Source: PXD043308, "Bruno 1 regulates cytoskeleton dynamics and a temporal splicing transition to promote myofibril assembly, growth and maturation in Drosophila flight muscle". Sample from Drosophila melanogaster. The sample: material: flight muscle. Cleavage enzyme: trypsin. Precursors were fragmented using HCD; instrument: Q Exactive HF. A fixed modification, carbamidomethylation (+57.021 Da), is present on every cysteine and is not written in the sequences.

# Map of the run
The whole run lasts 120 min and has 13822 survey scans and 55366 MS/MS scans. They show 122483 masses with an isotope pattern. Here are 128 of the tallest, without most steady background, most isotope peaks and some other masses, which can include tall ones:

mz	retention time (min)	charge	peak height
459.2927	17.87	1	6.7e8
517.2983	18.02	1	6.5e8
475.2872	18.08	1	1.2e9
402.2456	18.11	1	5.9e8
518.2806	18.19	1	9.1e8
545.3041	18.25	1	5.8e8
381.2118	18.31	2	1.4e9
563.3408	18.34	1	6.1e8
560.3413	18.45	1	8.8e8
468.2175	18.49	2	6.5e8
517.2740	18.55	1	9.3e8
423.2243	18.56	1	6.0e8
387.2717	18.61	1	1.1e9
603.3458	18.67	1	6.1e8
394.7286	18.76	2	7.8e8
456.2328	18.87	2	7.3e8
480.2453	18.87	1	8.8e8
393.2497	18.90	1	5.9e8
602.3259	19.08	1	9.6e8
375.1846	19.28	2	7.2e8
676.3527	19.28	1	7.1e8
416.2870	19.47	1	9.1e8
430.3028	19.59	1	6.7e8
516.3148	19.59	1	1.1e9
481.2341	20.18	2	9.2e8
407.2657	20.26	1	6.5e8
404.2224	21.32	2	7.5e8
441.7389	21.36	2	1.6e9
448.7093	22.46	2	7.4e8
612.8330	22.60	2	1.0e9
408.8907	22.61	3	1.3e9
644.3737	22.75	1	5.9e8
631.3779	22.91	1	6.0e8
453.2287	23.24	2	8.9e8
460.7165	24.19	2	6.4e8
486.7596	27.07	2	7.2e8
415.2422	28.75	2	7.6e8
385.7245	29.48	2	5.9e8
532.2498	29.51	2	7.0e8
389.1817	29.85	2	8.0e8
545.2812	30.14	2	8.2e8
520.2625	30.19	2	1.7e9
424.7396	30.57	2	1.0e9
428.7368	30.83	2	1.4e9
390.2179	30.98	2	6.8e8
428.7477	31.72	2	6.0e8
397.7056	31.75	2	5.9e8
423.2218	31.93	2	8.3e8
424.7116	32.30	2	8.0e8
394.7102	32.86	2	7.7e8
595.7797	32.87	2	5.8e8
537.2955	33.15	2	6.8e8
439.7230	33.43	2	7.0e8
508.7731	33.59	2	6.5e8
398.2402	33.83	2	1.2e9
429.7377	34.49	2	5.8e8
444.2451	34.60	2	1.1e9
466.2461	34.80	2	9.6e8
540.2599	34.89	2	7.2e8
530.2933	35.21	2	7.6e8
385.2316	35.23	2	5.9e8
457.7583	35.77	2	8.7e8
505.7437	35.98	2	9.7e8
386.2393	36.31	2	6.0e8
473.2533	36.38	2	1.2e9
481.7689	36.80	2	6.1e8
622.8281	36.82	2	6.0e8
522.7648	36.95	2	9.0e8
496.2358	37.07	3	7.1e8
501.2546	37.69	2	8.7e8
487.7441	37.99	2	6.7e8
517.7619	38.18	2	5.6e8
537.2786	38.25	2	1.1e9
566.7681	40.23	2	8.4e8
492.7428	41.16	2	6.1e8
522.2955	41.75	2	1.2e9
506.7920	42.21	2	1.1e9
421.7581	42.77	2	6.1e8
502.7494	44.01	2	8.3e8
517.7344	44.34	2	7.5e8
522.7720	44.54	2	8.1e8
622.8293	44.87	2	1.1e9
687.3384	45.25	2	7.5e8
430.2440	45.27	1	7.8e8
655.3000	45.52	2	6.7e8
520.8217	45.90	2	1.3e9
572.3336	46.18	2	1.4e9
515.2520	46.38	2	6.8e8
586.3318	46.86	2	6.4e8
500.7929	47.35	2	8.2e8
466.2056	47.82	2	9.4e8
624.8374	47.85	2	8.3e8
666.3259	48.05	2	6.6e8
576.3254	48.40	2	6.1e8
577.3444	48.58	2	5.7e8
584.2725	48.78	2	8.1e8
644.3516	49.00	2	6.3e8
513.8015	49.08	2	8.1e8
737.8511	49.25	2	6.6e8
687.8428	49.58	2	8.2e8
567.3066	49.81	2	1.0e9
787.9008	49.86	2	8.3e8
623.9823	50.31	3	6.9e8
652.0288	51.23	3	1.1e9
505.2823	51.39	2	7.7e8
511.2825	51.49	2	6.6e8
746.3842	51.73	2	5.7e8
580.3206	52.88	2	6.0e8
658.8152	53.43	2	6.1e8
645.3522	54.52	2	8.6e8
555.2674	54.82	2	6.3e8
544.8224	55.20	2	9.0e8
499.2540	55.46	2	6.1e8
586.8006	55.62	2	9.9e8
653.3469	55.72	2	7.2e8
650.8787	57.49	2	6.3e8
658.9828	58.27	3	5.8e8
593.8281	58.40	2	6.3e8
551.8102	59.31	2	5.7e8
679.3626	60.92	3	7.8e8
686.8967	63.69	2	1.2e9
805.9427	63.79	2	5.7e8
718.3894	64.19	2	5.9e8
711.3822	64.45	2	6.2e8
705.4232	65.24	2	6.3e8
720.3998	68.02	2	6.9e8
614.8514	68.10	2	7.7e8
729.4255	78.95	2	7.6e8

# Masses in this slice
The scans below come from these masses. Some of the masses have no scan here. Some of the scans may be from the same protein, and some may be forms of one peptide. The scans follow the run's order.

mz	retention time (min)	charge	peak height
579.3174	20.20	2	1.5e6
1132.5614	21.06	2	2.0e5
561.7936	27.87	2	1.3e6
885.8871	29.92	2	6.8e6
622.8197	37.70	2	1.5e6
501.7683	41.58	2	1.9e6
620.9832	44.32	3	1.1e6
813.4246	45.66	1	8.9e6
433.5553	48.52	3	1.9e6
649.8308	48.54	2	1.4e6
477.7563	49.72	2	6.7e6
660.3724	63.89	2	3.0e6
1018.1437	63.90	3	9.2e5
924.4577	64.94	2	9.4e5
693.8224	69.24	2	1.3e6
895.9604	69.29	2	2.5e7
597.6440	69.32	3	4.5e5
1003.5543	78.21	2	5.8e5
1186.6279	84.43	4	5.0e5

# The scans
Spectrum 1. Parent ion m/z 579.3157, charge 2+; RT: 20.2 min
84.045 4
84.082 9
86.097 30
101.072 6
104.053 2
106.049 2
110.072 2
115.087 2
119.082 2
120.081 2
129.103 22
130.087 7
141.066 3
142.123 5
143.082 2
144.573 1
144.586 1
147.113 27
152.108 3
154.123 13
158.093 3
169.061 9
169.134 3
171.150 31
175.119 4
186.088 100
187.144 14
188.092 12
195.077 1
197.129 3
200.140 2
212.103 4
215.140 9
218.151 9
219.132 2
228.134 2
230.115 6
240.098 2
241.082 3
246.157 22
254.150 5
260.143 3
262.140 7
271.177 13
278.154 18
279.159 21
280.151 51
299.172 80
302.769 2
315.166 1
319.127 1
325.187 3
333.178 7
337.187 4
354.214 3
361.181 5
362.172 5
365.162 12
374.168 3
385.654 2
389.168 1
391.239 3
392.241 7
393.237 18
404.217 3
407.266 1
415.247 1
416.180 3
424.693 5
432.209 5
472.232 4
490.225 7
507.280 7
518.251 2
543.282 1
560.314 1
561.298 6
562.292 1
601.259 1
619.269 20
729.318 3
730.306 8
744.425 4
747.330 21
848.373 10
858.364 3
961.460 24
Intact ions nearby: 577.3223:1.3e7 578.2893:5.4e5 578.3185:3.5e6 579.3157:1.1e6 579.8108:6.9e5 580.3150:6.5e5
What each peak is: nothing assigned
Top hit: unassigned

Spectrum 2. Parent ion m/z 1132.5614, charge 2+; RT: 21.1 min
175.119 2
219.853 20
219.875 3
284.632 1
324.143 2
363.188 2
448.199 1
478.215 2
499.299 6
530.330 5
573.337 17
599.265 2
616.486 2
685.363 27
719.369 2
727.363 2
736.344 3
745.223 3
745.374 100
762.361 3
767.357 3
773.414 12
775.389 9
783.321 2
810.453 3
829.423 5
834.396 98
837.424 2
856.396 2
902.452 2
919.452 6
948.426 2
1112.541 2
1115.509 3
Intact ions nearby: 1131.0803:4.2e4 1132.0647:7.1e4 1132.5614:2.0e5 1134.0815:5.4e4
What each peak is: nothing assigned
Top hit: unassigned

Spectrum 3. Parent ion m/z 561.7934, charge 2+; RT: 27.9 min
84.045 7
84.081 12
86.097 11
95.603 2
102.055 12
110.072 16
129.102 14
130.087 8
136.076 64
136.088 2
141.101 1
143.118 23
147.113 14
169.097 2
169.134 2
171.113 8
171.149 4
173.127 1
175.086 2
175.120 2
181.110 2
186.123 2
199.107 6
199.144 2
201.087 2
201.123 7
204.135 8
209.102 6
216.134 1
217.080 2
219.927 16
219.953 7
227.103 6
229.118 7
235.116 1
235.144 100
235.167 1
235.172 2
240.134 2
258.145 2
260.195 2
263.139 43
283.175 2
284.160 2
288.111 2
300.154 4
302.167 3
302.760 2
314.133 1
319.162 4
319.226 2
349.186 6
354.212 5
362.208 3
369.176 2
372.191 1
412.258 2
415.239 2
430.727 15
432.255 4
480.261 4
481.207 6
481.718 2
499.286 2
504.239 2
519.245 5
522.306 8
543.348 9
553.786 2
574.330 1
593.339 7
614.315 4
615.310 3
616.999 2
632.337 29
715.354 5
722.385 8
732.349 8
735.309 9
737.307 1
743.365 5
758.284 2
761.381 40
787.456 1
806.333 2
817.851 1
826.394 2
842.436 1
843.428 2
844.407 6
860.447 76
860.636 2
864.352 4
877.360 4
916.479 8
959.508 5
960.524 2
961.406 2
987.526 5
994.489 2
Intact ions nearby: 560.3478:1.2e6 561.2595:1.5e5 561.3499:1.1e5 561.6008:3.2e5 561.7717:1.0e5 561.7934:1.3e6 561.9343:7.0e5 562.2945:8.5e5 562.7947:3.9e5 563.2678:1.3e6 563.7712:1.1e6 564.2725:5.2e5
What each peak is: 147.113: y1 +K, 432.255: y3 +RE, 632.337: y5 +AE, 761.381: y6 +E, 860.447: y7 +V, 430.727: y7++, 959.508: y8 +V, 480.261: y8++, 263.139: b2 +YV, 362.208: b3 +V, 129.102: y1-H2O, 130.087: y1-NH3, 258.145: y2-H2O, 615.310: y5-NH3, 743.365: y6-H2O, 372.191: y6-H2O++, 842.436: y7-H2O, 843.428: y7-NH3, 235.144: a2, 171.149: internal-VV-CO, 199.144: internal-VV, 201.087: internal-EA, 201.123: internal-VE-CO, 229.118: internal-VE, 300.154: internal-VEA, 84.045: immonium E-H2O, 84.081: immonium K-NH3, 102.055: immonium E, 136.076: immonium Y
Top hit: YVVEAEREK
Assignment confidence: firm
Next best: n/a
Protein: Hsc70Cb, isoform G (Hsp110, M9MSL3)

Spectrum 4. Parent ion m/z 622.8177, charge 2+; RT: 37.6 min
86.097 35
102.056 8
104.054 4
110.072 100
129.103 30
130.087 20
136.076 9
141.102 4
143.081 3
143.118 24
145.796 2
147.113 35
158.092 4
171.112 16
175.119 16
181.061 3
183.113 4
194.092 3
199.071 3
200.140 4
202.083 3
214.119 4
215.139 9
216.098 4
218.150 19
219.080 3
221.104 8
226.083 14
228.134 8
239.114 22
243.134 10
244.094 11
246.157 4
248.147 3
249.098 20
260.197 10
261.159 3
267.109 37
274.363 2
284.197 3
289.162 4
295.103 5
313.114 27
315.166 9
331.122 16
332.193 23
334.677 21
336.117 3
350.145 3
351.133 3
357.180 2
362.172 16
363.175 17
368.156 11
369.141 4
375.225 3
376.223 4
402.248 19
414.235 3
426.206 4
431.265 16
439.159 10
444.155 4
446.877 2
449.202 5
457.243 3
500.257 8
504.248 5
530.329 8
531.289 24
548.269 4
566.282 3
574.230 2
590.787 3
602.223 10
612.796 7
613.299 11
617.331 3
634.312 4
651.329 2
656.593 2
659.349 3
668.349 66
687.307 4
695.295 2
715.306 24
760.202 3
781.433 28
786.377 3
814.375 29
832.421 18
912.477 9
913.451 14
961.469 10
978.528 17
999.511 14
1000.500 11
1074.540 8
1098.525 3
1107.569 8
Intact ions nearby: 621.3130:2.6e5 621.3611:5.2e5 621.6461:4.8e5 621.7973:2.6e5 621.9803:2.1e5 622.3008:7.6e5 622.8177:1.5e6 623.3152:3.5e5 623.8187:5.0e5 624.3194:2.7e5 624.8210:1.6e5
What each peak is: 147.113: y1 +K, 218.150: y2 +A, 332.193: y3 +N, 431.265: y4 +V, 530.329: y5 +V, 978.528: y9, 1107.569: y10 +E, 267.109: b2 +HE, 439.159: b4 +GD, 602.223: b5 +Y, 715.306: b6 +L, 814.375: b7 +V, 913.451: b8 +V, 1098.525: b10 +NA, 129.103: y1-H2O, 130.087: y1-NH3, 200.140: y2-H2O, 315.166: y3-NH3, 414.235: y4-NH3, 249.098: b2-H2O, 239.114: a2, 574.230: a5, 687.307: a6, 786.377: a7, 214.119: internal-VN, 336.117: internal-GDY, 376.223: internal-YLV, 449.202: internal-GDYL, 86.097: immonium L/I, 102.056: immonium E, 110.072: immonium H, 136.076: immonium Y
Top hit: HEGDYLVVNAK
Assignment confidence: firm
Next best: n/a
Protein: Metaxin-1 homolog (CG9393, Q9VHB6)
Probably mixed in: ENSMIHELNR/2 at m/z 621.80, with 175.119: y1, 244.094: b2, 289.162: y2, 402.248: y3, 531.289: y4, 668.349: y5, 781.433: y6, 912.477: y7, 999.511: y8

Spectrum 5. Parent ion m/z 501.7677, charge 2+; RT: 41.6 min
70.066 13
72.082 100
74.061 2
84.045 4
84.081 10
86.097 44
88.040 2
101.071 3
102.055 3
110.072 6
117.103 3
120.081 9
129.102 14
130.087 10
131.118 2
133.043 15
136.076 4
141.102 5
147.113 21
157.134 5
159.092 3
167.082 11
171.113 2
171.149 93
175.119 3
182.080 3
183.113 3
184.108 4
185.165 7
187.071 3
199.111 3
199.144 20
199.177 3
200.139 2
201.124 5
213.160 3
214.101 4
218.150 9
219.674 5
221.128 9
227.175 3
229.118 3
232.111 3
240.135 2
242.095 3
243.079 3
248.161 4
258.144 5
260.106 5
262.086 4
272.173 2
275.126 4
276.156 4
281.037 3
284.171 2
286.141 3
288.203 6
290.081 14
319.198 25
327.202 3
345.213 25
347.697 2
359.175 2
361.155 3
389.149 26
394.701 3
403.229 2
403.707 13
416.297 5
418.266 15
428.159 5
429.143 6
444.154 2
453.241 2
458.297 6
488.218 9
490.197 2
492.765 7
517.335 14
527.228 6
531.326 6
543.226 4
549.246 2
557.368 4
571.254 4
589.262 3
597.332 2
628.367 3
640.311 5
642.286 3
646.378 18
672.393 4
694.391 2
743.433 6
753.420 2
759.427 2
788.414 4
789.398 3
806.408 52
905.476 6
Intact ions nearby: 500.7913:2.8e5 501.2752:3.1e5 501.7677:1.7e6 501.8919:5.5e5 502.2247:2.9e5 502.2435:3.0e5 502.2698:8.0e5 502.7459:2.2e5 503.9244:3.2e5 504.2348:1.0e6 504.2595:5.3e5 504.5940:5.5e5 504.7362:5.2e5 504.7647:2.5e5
What each peak is: 147.113: y1 +K, 248.161: y2 +T, 345.213: y3 +P, 458.297: y4 +L, 557.368: y5 +V, 672.393: y6 +D, 743.433: y7 +A, 260.106: b2 +QM, 129.102: y1-H2O, 130.087: y1-NH3, 327.202: y3-H2O, 242.095: b2-H2O, 243.079: b2-NH3, 428.159: b4-H2O, 429.143: b4-NH3, 527.228: b5-H2O, 640.311: b6-H2O, 101.071: a1, 232.111: a2, 492.765: parent-H2O++, 286.141: internal-ADV, 70.066: immonium P, 72.082: immonium V, 74.061: immonium T, 84.045: immonium Q-NH3, 84.081: immonium K-NH3, 86.097: immonium L/I, 88.040: immonium D
Top hit: QMADVLPTK
Assignment confidence: firm
Next best: n/a
Protein: Sulfide:quinone oxidoreductase, mitochondrial (Sqor, Q9VZF6)

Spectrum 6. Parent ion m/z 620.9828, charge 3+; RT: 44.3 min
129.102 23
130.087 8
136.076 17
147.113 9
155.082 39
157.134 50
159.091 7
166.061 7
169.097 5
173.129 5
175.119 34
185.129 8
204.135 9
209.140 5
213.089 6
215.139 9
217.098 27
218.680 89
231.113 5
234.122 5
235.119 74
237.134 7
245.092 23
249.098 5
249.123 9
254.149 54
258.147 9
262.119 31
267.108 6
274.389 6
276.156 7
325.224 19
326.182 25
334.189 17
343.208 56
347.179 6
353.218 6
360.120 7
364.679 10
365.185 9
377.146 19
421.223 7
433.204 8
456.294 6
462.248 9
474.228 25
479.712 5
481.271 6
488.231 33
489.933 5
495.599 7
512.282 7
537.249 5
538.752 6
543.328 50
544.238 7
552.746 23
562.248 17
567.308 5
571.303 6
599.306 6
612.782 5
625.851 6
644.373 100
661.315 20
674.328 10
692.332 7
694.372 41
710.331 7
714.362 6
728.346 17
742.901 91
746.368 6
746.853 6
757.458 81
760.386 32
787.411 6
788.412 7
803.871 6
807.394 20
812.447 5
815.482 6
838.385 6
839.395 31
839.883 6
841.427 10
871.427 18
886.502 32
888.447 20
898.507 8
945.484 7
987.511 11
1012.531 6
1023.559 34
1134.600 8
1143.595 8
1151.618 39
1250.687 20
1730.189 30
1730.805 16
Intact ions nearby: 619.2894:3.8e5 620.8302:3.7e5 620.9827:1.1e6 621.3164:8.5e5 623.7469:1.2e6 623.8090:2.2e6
What each peak is: 175.119: y1 +R, 343.208: y3 +PA, 456.294: y4 +I, 543.328: y5 +S, 644.373: y6 +T, 757.458: y7 +L, 886.502: y8 +E, 1023.559: y9 +H, 512.282: y9++, 1151.618: y10 +Q, 1250.687: y11 +V, 625.851: y11++, 694.372: y12++ +H, 742.901: y13++ +P, 262.119: b2 +FN, 377.146: b3 +D, 710.331: b6 +PHV, 838.385: b7 +Q, 488.231: b8++ +H, 552.746: b9++ +E, 326.182: y3-NH3, 1134.600: y10-NH3, 567.308: y10-H2O++, 245.092: b2-NH3, 360.120: b3-NH3, 479.712: b8-NH3++, 544.238: b9-NH3++, 234.122: a2, 169.097: internal-PA, 209.140: internal-HV-CO, 213.089: internal-DP, 215.139: internal-LT, 235.119: internal-PH, 237.134: internal-HV, 249.098: internal-HE-H2O, 267.108: internal-HE, 334.189: internal-PHV, 462.248: internal-PHVQ, 599.306: internal-PHVQH, 728.346: internal-PHVQHE
Top hit: FNDPHVQHELTSIPAR
Assignment confidence: firm
Next best: n/a
Protein: Hsc70Cb, isoform G (Hsp110, M9MSL3)

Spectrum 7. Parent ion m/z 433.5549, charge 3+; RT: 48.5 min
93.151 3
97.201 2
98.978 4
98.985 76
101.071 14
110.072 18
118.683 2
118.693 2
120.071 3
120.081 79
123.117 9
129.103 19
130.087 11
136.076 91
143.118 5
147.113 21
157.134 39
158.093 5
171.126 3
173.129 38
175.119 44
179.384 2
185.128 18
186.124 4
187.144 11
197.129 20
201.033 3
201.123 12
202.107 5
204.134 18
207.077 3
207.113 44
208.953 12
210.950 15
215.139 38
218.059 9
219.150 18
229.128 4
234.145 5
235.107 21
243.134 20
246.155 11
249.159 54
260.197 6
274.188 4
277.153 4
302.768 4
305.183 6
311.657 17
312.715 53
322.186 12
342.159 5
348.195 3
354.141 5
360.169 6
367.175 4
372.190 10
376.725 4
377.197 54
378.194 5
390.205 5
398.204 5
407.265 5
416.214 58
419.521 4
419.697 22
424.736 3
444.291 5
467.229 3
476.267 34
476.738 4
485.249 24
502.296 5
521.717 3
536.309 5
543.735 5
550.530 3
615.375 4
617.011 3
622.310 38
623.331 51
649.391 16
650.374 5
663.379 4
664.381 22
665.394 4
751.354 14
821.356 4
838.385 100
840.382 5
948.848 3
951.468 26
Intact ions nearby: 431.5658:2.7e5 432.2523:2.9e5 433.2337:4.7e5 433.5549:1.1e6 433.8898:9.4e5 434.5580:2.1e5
What each peak is: 175.119: y1 +R, 322.186: y2 +F, 485.249: y3 +Y, 243.134: y3++, 622.310: y4 +H, 311.657: y4++, 751.354: y5 +E, 838.385: y6 +S, 419.697: y6++, 951.468: y7 +I, 185.128: b2 +IA, 348.195: b3 +Y, 158.093: y1-NH3, 367.175: y5-H2O++, 821.356: y6-NH3, 467.229: y7-H2O++, 157.134: a2, 354.141: internal-SEH, 110.072: immonium H, 120.081: immonium F, 136.076: immonium Y
Top hit: IAYISEHYFR
Assignment confidence: firm
Next best: n/a
Protein: Sulfide:quinone oxidoreductase, mitochondrial (Sqor, Q9VZF6)

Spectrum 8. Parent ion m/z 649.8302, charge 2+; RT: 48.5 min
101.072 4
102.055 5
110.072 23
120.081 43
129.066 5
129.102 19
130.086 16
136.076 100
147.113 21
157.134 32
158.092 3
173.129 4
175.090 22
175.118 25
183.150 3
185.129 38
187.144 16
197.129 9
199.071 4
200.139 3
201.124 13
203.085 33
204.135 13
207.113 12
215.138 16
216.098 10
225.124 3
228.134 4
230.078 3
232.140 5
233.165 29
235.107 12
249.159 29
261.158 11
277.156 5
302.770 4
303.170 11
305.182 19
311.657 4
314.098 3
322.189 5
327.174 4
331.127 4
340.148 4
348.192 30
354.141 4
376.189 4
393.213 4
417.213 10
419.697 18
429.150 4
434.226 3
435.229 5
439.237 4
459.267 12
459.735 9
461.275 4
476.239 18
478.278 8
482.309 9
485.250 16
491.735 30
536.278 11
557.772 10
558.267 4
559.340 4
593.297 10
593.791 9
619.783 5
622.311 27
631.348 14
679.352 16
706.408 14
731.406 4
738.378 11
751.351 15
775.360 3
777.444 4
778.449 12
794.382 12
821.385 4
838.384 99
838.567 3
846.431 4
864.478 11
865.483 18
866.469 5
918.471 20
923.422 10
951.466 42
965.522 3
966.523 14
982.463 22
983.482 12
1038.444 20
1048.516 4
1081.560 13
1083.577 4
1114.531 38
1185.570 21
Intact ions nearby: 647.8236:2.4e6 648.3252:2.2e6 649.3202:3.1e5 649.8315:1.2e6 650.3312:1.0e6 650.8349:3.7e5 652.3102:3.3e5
Same neutral mass as scan 7, in a different charge state and at about the same time. The peaks in common include scan 7's y1, y2, y3, y4, y5, y6, y6++ and y7.
What each peak is: 175.118: y1 +R, 322.189: y2 +F, 485.250: y3 +Y, 622.311: y4 +H, 751.351: y5 +E, 838.384: y6 +S, 419.697: y6++, 951.466: y7 +I, 476.239: y7++, 1114.531: y8 +Y, 557.772: y8++, 1185.570: y9 +A, 185.129: b2 +IA, 348.192: b3 +Y, 461.275: b4 +I, 158.092: y1-NH3, 157.134: a2, 173.129: internal-IS-CO, 201.124: internal-IS, 207.113: internal-AY-CO, 235.107: internal-AY, 249.159: internal-YI-CO, 277.156: internal-YI, 354.141: internal-SEH, 102.055: immonium E, 110.072: immonium H, 120.081: immonium F, 136.076: immonium Y
Top hit: IAYISEHYFR
Assignment confidence: firm
Next best: n/a
Protein: Sulfide:quinone oxidoreductase, mitochondrial (Sqor, Q9VZF6)
Probably mixed in: LFDEDGYANVR/2 at m/z 649.80, with 261.158: b2, 376.189: b3, 459.267: y4, 679.352: y6, 794.382: y7, 923.422: y8, 1038.444: y9

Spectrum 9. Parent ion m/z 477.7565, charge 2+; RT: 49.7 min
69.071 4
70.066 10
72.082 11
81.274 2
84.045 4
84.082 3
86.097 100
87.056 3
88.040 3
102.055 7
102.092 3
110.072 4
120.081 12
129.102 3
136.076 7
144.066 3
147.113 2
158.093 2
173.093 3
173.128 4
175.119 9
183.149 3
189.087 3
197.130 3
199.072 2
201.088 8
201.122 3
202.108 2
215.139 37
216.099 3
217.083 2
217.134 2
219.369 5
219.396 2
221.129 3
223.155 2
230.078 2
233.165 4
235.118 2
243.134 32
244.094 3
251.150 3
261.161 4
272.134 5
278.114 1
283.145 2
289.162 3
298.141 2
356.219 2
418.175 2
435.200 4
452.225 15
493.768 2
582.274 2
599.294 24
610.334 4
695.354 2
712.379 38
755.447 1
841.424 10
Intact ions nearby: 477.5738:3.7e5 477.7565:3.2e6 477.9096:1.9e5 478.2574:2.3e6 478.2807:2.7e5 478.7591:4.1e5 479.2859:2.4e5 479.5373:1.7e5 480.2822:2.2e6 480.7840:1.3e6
What each peak is: 175.119: y1 +R, 289.162: y2 +N, 452.225: y3 +Y, 599.294: y4 +F, 712.379: y5 +L, 841.424: y6 +E, 243.134: b2 +IE, 356.219: b3 +L, 158.093: y1-NH3, 272.134: y2-NH3, 435.200: y3-NH3, 695.354: y5-NH3, 215.139: a2, 233.165: internal-LF-CO, 261.161: internal-LF, 278.114: internal-YN, 84.045: immonium E-H2O, 86.097: immonium L/I, 87.056: immonium N, 102.055: immonium E, 120.081: immonium F, 136.076: immonium Y
Top hit: IELFYNR
Assignment confidence: firm
Next best: n/a
Protein: Large ribosomal subunit protein bL17m (mRpL17, Q9W0S6)

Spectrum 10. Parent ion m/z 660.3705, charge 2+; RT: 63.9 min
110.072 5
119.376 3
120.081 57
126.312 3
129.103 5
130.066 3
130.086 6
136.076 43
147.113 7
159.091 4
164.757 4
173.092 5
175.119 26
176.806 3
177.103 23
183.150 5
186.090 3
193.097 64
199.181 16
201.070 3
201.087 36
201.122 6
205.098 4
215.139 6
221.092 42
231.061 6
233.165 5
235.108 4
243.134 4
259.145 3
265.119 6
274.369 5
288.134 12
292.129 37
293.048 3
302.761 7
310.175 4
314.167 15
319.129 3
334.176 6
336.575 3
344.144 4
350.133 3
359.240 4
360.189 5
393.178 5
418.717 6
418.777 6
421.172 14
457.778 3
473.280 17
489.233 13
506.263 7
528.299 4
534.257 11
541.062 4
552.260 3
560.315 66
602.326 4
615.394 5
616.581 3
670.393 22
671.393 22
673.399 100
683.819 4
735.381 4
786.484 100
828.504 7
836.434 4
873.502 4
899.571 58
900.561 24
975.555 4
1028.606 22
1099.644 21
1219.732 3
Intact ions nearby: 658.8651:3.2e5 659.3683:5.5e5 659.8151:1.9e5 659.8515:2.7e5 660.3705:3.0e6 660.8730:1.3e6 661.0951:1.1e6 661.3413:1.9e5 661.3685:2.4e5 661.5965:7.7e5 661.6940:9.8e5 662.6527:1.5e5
What each peak is: 175.119: y1 +R, 359.240: y3 +AI, 473.280: y4 +N, 560.315: y5 +S, 673.399: y6 +I, 786.484: y7 +L, 899.571: y8 +L, 1028.606: y9 +E, 1099.644: y10 +A, 221.092: b2 +GY, 292.129: b3 +A, 421.172: b4 +E, 534.257: b5 +L, 193.097: a2, 393.178: a4, 506.263: a5, 173.092: internal-AE-CO, 201.087: internal-AE, 201.122: internal-IS, 215.139: internal-EL-CO, 235.108: internal-YA, 243.134: internal-EL, 136.076: immonium Y
Top hit: GYAELLISNAIR
Assignment confidence: firm
Next best: n/a
Protein: Large ribosomal subunit protein bL17m (mRpL17, Q9W0S6)

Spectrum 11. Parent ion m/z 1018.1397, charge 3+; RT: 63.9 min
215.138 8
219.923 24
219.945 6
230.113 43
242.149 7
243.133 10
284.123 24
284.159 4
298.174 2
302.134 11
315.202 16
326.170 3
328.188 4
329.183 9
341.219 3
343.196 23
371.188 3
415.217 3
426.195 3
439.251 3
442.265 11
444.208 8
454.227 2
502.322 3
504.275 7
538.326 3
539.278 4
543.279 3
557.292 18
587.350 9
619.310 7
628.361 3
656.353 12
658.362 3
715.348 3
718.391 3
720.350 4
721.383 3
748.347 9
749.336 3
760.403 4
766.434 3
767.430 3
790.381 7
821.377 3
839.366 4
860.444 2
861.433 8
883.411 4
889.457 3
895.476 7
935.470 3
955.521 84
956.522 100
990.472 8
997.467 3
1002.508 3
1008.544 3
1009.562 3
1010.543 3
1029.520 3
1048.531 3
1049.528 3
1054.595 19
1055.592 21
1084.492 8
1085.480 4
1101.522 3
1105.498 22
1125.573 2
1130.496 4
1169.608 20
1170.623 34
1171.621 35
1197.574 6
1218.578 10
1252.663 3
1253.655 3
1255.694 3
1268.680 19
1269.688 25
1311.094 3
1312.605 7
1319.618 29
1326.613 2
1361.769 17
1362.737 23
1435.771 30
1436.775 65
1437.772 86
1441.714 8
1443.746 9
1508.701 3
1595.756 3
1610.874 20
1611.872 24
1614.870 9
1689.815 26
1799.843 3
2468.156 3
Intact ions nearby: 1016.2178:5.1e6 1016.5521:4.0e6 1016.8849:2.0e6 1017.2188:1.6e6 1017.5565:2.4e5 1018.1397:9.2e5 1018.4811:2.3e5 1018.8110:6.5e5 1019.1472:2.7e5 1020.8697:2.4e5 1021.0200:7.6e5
What each peak is: 619.310: y5, 720.350: y6 +T, 883.411: y7 +Y, 997.467: y8 +N, 1084.492: y9 +S, 1197.574: y10 +L, 1312.605: y11 +D, 1508.701: y13 +PV, 1595.756: y14 +S, 1799.843: y16 +GF, 1319.618: y23++, 302.134: b3 +ATE, 415.217: b4 +L, 821.377: b15++, 1311.094: y23-NH3++, 284.123: b3-H2O
Top hit: ATELPLECTTHGFSPVDLSNYTQQESK
Assignment confidence: good
Next best: n/a
Protein: Hsc70Cb, isoform G (Hsp110, M9MSL3)

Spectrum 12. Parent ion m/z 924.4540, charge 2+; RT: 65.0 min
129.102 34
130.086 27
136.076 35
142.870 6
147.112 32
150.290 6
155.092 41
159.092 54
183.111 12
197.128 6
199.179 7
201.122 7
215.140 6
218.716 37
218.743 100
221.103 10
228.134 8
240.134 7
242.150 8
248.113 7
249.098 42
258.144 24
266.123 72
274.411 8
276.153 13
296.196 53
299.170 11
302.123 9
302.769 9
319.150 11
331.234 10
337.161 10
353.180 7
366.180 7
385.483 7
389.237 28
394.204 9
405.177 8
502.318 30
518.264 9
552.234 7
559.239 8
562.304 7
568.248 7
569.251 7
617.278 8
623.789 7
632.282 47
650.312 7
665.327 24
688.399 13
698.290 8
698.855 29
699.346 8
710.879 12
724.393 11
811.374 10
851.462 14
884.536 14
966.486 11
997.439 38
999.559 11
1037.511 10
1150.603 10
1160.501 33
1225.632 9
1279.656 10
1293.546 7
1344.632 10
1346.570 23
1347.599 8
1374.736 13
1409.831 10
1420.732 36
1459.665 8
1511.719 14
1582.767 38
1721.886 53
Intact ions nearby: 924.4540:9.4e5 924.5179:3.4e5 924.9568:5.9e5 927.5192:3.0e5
What each peak is: 147.112: y1 +K, 276.153: y2 +E, 389.237: y3 +L, 502.318: y4 +L, 688.399: y5 +W, 851.462: y6 +Y, 966.486: y7 +D, 1037.511: y8 +A, 1150.603: y9 +L, 1279.656: y10 +E, 1511.719: y12 +TM, 1582.767: y13 +A, 266.123: b2 +HQ, 337.161: b3 +A, 569.251: b5 +TM, 698.290: b6 +E, 811.374: b7 +L, 997.439: b9 +AD, 1160.501: b10 +Y, 1346.570: b11 +W, 1459.665: b12 +L, 129.102: y1-H2O, 130.086: y1-NH3, 258.144: y2-H2O, 248.113: b2-H2O, 249.098: b2-NH3, 319.150: b3-H2O, 136.076: immonium Y, 159.092: immonium W
Top hit: HQATMELADYWLLEK
Assignment confidence: firm
Next best: n/a
Protein: Large ribosomal subunit protein bL17m (mRpL17, Q9W0S6)

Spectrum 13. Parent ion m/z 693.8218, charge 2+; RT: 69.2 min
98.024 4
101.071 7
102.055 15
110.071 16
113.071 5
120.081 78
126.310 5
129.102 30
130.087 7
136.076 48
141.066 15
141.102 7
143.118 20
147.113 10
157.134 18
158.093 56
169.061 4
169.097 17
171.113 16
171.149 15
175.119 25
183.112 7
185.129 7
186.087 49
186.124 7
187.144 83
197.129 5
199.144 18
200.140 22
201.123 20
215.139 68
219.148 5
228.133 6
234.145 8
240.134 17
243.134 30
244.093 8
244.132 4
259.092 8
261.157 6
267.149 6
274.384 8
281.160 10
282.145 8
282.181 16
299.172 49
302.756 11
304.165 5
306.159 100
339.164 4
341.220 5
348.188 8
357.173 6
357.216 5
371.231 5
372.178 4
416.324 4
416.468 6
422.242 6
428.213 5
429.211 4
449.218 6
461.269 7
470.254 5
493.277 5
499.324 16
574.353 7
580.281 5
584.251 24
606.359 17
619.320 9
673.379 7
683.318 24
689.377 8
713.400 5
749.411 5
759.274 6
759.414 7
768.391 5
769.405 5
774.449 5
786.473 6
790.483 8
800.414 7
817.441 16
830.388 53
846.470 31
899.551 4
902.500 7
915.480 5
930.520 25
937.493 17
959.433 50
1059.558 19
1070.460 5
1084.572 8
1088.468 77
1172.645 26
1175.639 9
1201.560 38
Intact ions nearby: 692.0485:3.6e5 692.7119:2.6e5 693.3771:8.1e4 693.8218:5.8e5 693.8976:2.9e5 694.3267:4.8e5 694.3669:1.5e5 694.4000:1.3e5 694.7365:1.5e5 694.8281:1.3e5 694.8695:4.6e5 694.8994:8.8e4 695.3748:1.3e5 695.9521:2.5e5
What each peak is: 175.119: y1 +R, 306.159: y2 +M, 584.251: y4 +YD, 683.318: y5 +V, 830.388: y6 +F, 959.433: y7 +E, 1088.468: y8 +E, 1201.560: y9 +L, 186.087: b2 +NA, 299.172: b3 +L, 428.213: b4 +E, 1070.460: y8-H2O, 169.061: b2-NH3, 281.160: b3-H2O, 282.145: b3-NH3, 158.093: a2, 157.134: internal-AL-CO, 185.129: internal-AL, 215.139: internal-LE-CO, 243.134: internal-LE, 259.092: internal-EE, 372.178: internal-LEE, 102.055: immonium E, 120.081: immonium F, 136.076: immonium Y
Top hit: NALEEFVYDMR
Assignment confidence: firm
Next best: n/a
Protein: Hsc70Cb, isoform G (Hsp110, M9MSL3)

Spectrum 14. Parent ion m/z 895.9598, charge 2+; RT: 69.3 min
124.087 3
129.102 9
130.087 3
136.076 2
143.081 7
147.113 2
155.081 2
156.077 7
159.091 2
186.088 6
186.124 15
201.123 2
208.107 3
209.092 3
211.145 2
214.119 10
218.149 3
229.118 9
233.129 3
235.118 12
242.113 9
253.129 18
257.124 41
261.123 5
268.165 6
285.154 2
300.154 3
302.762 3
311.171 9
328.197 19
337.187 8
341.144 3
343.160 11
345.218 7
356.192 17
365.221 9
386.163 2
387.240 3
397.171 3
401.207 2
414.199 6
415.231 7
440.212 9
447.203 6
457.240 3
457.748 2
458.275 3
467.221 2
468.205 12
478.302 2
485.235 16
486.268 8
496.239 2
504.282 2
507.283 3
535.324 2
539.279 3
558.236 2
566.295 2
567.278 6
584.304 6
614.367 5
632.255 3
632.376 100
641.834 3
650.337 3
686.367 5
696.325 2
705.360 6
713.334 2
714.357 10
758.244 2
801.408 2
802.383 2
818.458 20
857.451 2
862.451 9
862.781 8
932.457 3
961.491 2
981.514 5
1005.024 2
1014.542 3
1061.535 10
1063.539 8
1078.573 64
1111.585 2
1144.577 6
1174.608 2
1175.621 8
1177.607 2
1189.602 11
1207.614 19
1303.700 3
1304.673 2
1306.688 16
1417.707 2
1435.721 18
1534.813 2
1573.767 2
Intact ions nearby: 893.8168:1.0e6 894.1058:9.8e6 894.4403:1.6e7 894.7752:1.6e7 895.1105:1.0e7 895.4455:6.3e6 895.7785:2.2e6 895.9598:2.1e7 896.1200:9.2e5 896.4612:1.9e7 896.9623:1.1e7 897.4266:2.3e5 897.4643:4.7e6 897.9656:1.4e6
What each peak is: 147.113: y1 +K, 218.149: y2 +A, 365.221: y3 +F, 478.302: y4 +L, 535.324: y5 +G, 632.376: y6 +P, 818.458: y7 +W, 981.514: y8 +Y, 1078.573: y9 +P, 1207.614: y10 +E, 1306.688: y11 +V, 1435.721: y12 +E, 143.081: b2 +AA, 257.124: b3 +N, 356.192: b4 +V, 485.235: b5 +E, 584.304: b6 +V, 1573.767: b14, 129.102: y1-H2O, 130.087: y1-NH3, 201.123: y2-NH3, 1061.535: y9-NH3, 1189.602: y10-H2O, 1417.707: y12-H2O, 467.221: b5-H2O, 468.205: b5-NH3, 566.295: b6-H2O, 567.278: b6-NH3, 696.325: b7-NH3, 328.197: a4, 457.240: a5, 155.081: internal-PG, 186.088: internal-AN, 186.124: internal-NV-CO, 214.119: internal-NV, 229.118: internal-VE, 233.129: internal-PY-CO, 261.123: internal-PY, 268.165: internal-PGL, 285.154: internal-ANV, 343.160: internal-NVE, 414.199: internal-ANVE, 415.231: internal-PGLF, 447.203: internal-PYW, 486.268: internal-PGLFA, 714.357: internal-PYWPGL, 136.076: immonium Y, 159.091: immonium W
Top hit: AANVEVEPYWPGLFAK
Assignment confidence: firm
Next best: n/a
Protein: Large ribosomal subunit protein P1 (RpLP1, P08570)

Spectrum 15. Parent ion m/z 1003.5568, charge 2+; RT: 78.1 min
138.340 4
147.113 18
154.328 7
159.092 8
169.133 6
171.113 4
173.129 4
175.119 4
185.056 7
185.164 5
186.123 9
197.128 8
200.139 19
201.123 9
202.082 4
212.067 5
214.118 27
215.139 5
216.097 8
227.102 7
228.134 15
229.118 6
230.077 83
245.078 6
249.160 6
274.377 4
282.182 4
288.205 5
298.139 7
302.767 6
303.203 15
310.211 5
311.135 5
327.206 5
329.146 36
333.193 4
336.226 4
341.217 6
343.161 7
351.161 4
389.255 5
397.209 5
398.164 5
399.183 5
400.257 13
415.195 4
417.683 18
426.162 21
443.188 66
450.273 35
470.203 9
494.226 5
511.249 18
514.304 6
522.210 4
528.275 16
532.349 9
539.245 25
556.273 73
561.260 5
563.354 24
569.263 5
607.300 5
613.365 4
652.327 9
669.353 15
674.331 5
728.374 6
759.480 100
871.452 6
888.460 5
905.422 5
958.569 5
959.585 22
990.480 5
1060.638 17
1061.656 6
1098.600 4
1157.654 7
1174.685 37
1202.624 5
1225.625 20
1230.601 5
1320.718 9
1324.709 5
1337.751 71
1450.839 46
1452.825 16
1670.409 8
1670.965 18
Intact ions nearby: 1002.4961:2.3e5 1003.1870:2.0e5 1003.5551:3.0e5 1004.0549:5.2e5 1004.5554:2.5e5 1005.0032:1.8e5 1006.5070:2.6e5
What each peak is: 147.113: y1 +K, 303.203: y3 +GV, 450.273: y4 +F, 563.354: y5 +I, 759.480: y7 +PV, 959.585: y9 +SL, 1060.638: y10 +T, 1174.685: y11 +N, 1337.751: y12 +Y, 1450.839: y13 +I, 230.077: b2 +DN, 329.146: b3 +V, 443.188: b4 +N, 556.273: b5 +I, 669.353: b6 +I, 1157.654: y11-NH3, 1320.718: y12-NH3, 212.067: b2-H2O, 311.135: b3-H2O, 426.162: b4-NH3, 539.245: b5-NH3, 652.327: b6-NH3, 1230.601: b11-NH3, 202.082: a2, 415.195: a4, 528.275: a5, 169.133: internal-PV-CO, 173.129: internal-SL-CO, 186.123: internal-NV-CO, 197.128: internal-PV, 200.139: internal-NI-CO, 201.123: internal-SL, 214.118: internal-NV, 216.097: internal-NT, 228.134: internal-NI, 310.211: internal-LPV, 327.206: internal-VNI, 341.217: internal-NII, 514.304: internal-PVIFG
Top hit: DNVNIIYNTSLPVIFGVK
Assignment confidence: firm
Next best: n/a
Protein: Sulfide:quinone oxidoreductase, mitochondrial (Sqor, Q9VZF6)

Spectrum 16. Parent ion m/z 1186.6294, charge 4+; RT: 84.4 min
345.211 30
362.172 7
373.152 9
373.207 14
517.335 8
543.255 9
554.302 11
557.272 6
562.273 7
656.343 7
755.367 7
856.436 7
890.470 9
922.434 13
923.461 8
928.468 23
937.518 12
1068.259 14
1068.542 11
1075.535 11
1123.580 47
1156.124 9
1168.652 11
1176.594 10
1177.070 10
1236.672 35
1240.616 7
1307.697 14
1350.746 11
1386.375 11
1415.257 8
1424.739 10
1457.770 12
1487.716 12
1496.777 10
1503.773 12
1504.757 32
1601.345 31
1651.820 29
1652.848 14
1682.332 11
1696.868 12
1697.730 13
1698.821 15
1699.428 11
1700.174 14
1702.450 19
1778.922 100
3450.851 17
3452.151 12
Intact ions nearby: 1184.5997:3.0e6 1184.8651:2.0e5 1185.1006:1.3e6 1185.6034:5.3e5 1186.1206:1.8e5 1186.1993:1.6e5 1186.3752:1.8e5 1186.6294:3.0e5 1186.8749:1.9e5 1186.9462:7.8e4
What each peak is: nothing assigned
Top hit: no confident match

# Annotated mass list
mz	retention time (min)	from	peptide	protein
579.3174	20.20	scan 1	unknown	-
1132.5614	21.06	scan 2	unknown	-
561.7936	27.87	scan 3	YVVEAEREK	Hsp110
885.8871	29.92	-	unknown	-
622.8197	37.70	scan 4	HEGDYLVVNAK	CG9393
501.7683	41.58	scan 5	QMADVLPTK	Sqor
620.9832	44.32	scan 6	FNDPHVQHELTSIPAR	Hsp110
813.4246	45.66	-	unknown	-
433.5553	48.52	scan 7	IAYISEHYFR	Sqor
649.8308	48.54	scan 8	IAYISEHYFR	Sqor
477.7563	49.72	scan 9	IELFYNR	mRpL17
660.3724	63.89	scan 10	GYAELLISNAIR	mRpL17
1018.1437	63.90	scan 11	ATELPLECTTHGFSPVDLSNYTQQESK	Hsp110
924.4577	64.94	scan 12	HQATMELADYWLLEK	mRpL17
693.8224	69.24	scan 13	NALEEFVYDMR	Hsp110
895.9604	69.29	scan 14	AANVEVEPYWPGLFAK	RpLP1
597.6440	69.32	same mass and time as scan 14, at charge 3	AANVEVEPYWPGLFAK	RpLP1
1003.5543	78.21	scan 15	DNVNIIYNTSLPVIFGVK	Sqor
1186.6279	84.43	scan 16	unknown	-

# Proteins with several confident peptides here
- Scans 3, 6, 11 and 13: 4 peptides of Hsc70Cb, isoform G (Hsp110, M9MSL3). These scans cover residues 75-90, 573-599, 615-625 and 636-644 of its 836 residues.
- Scans 5, 7, 8 and 15: 3 peptides of Sulfide:quinone oxidoreductase, mitochondrial (Sqor, Q9VZF6). These scans cover residues 102-110, 210-219 and 225-242 of its 457 residues.
- Scans 9, 10 and 12: 3 peptides of Large ribosomal subunit protein bL17m (mRpL17, Q9W0S6). These scans cover residues 50-56, 62-73 and 78-92 of its 176 residues.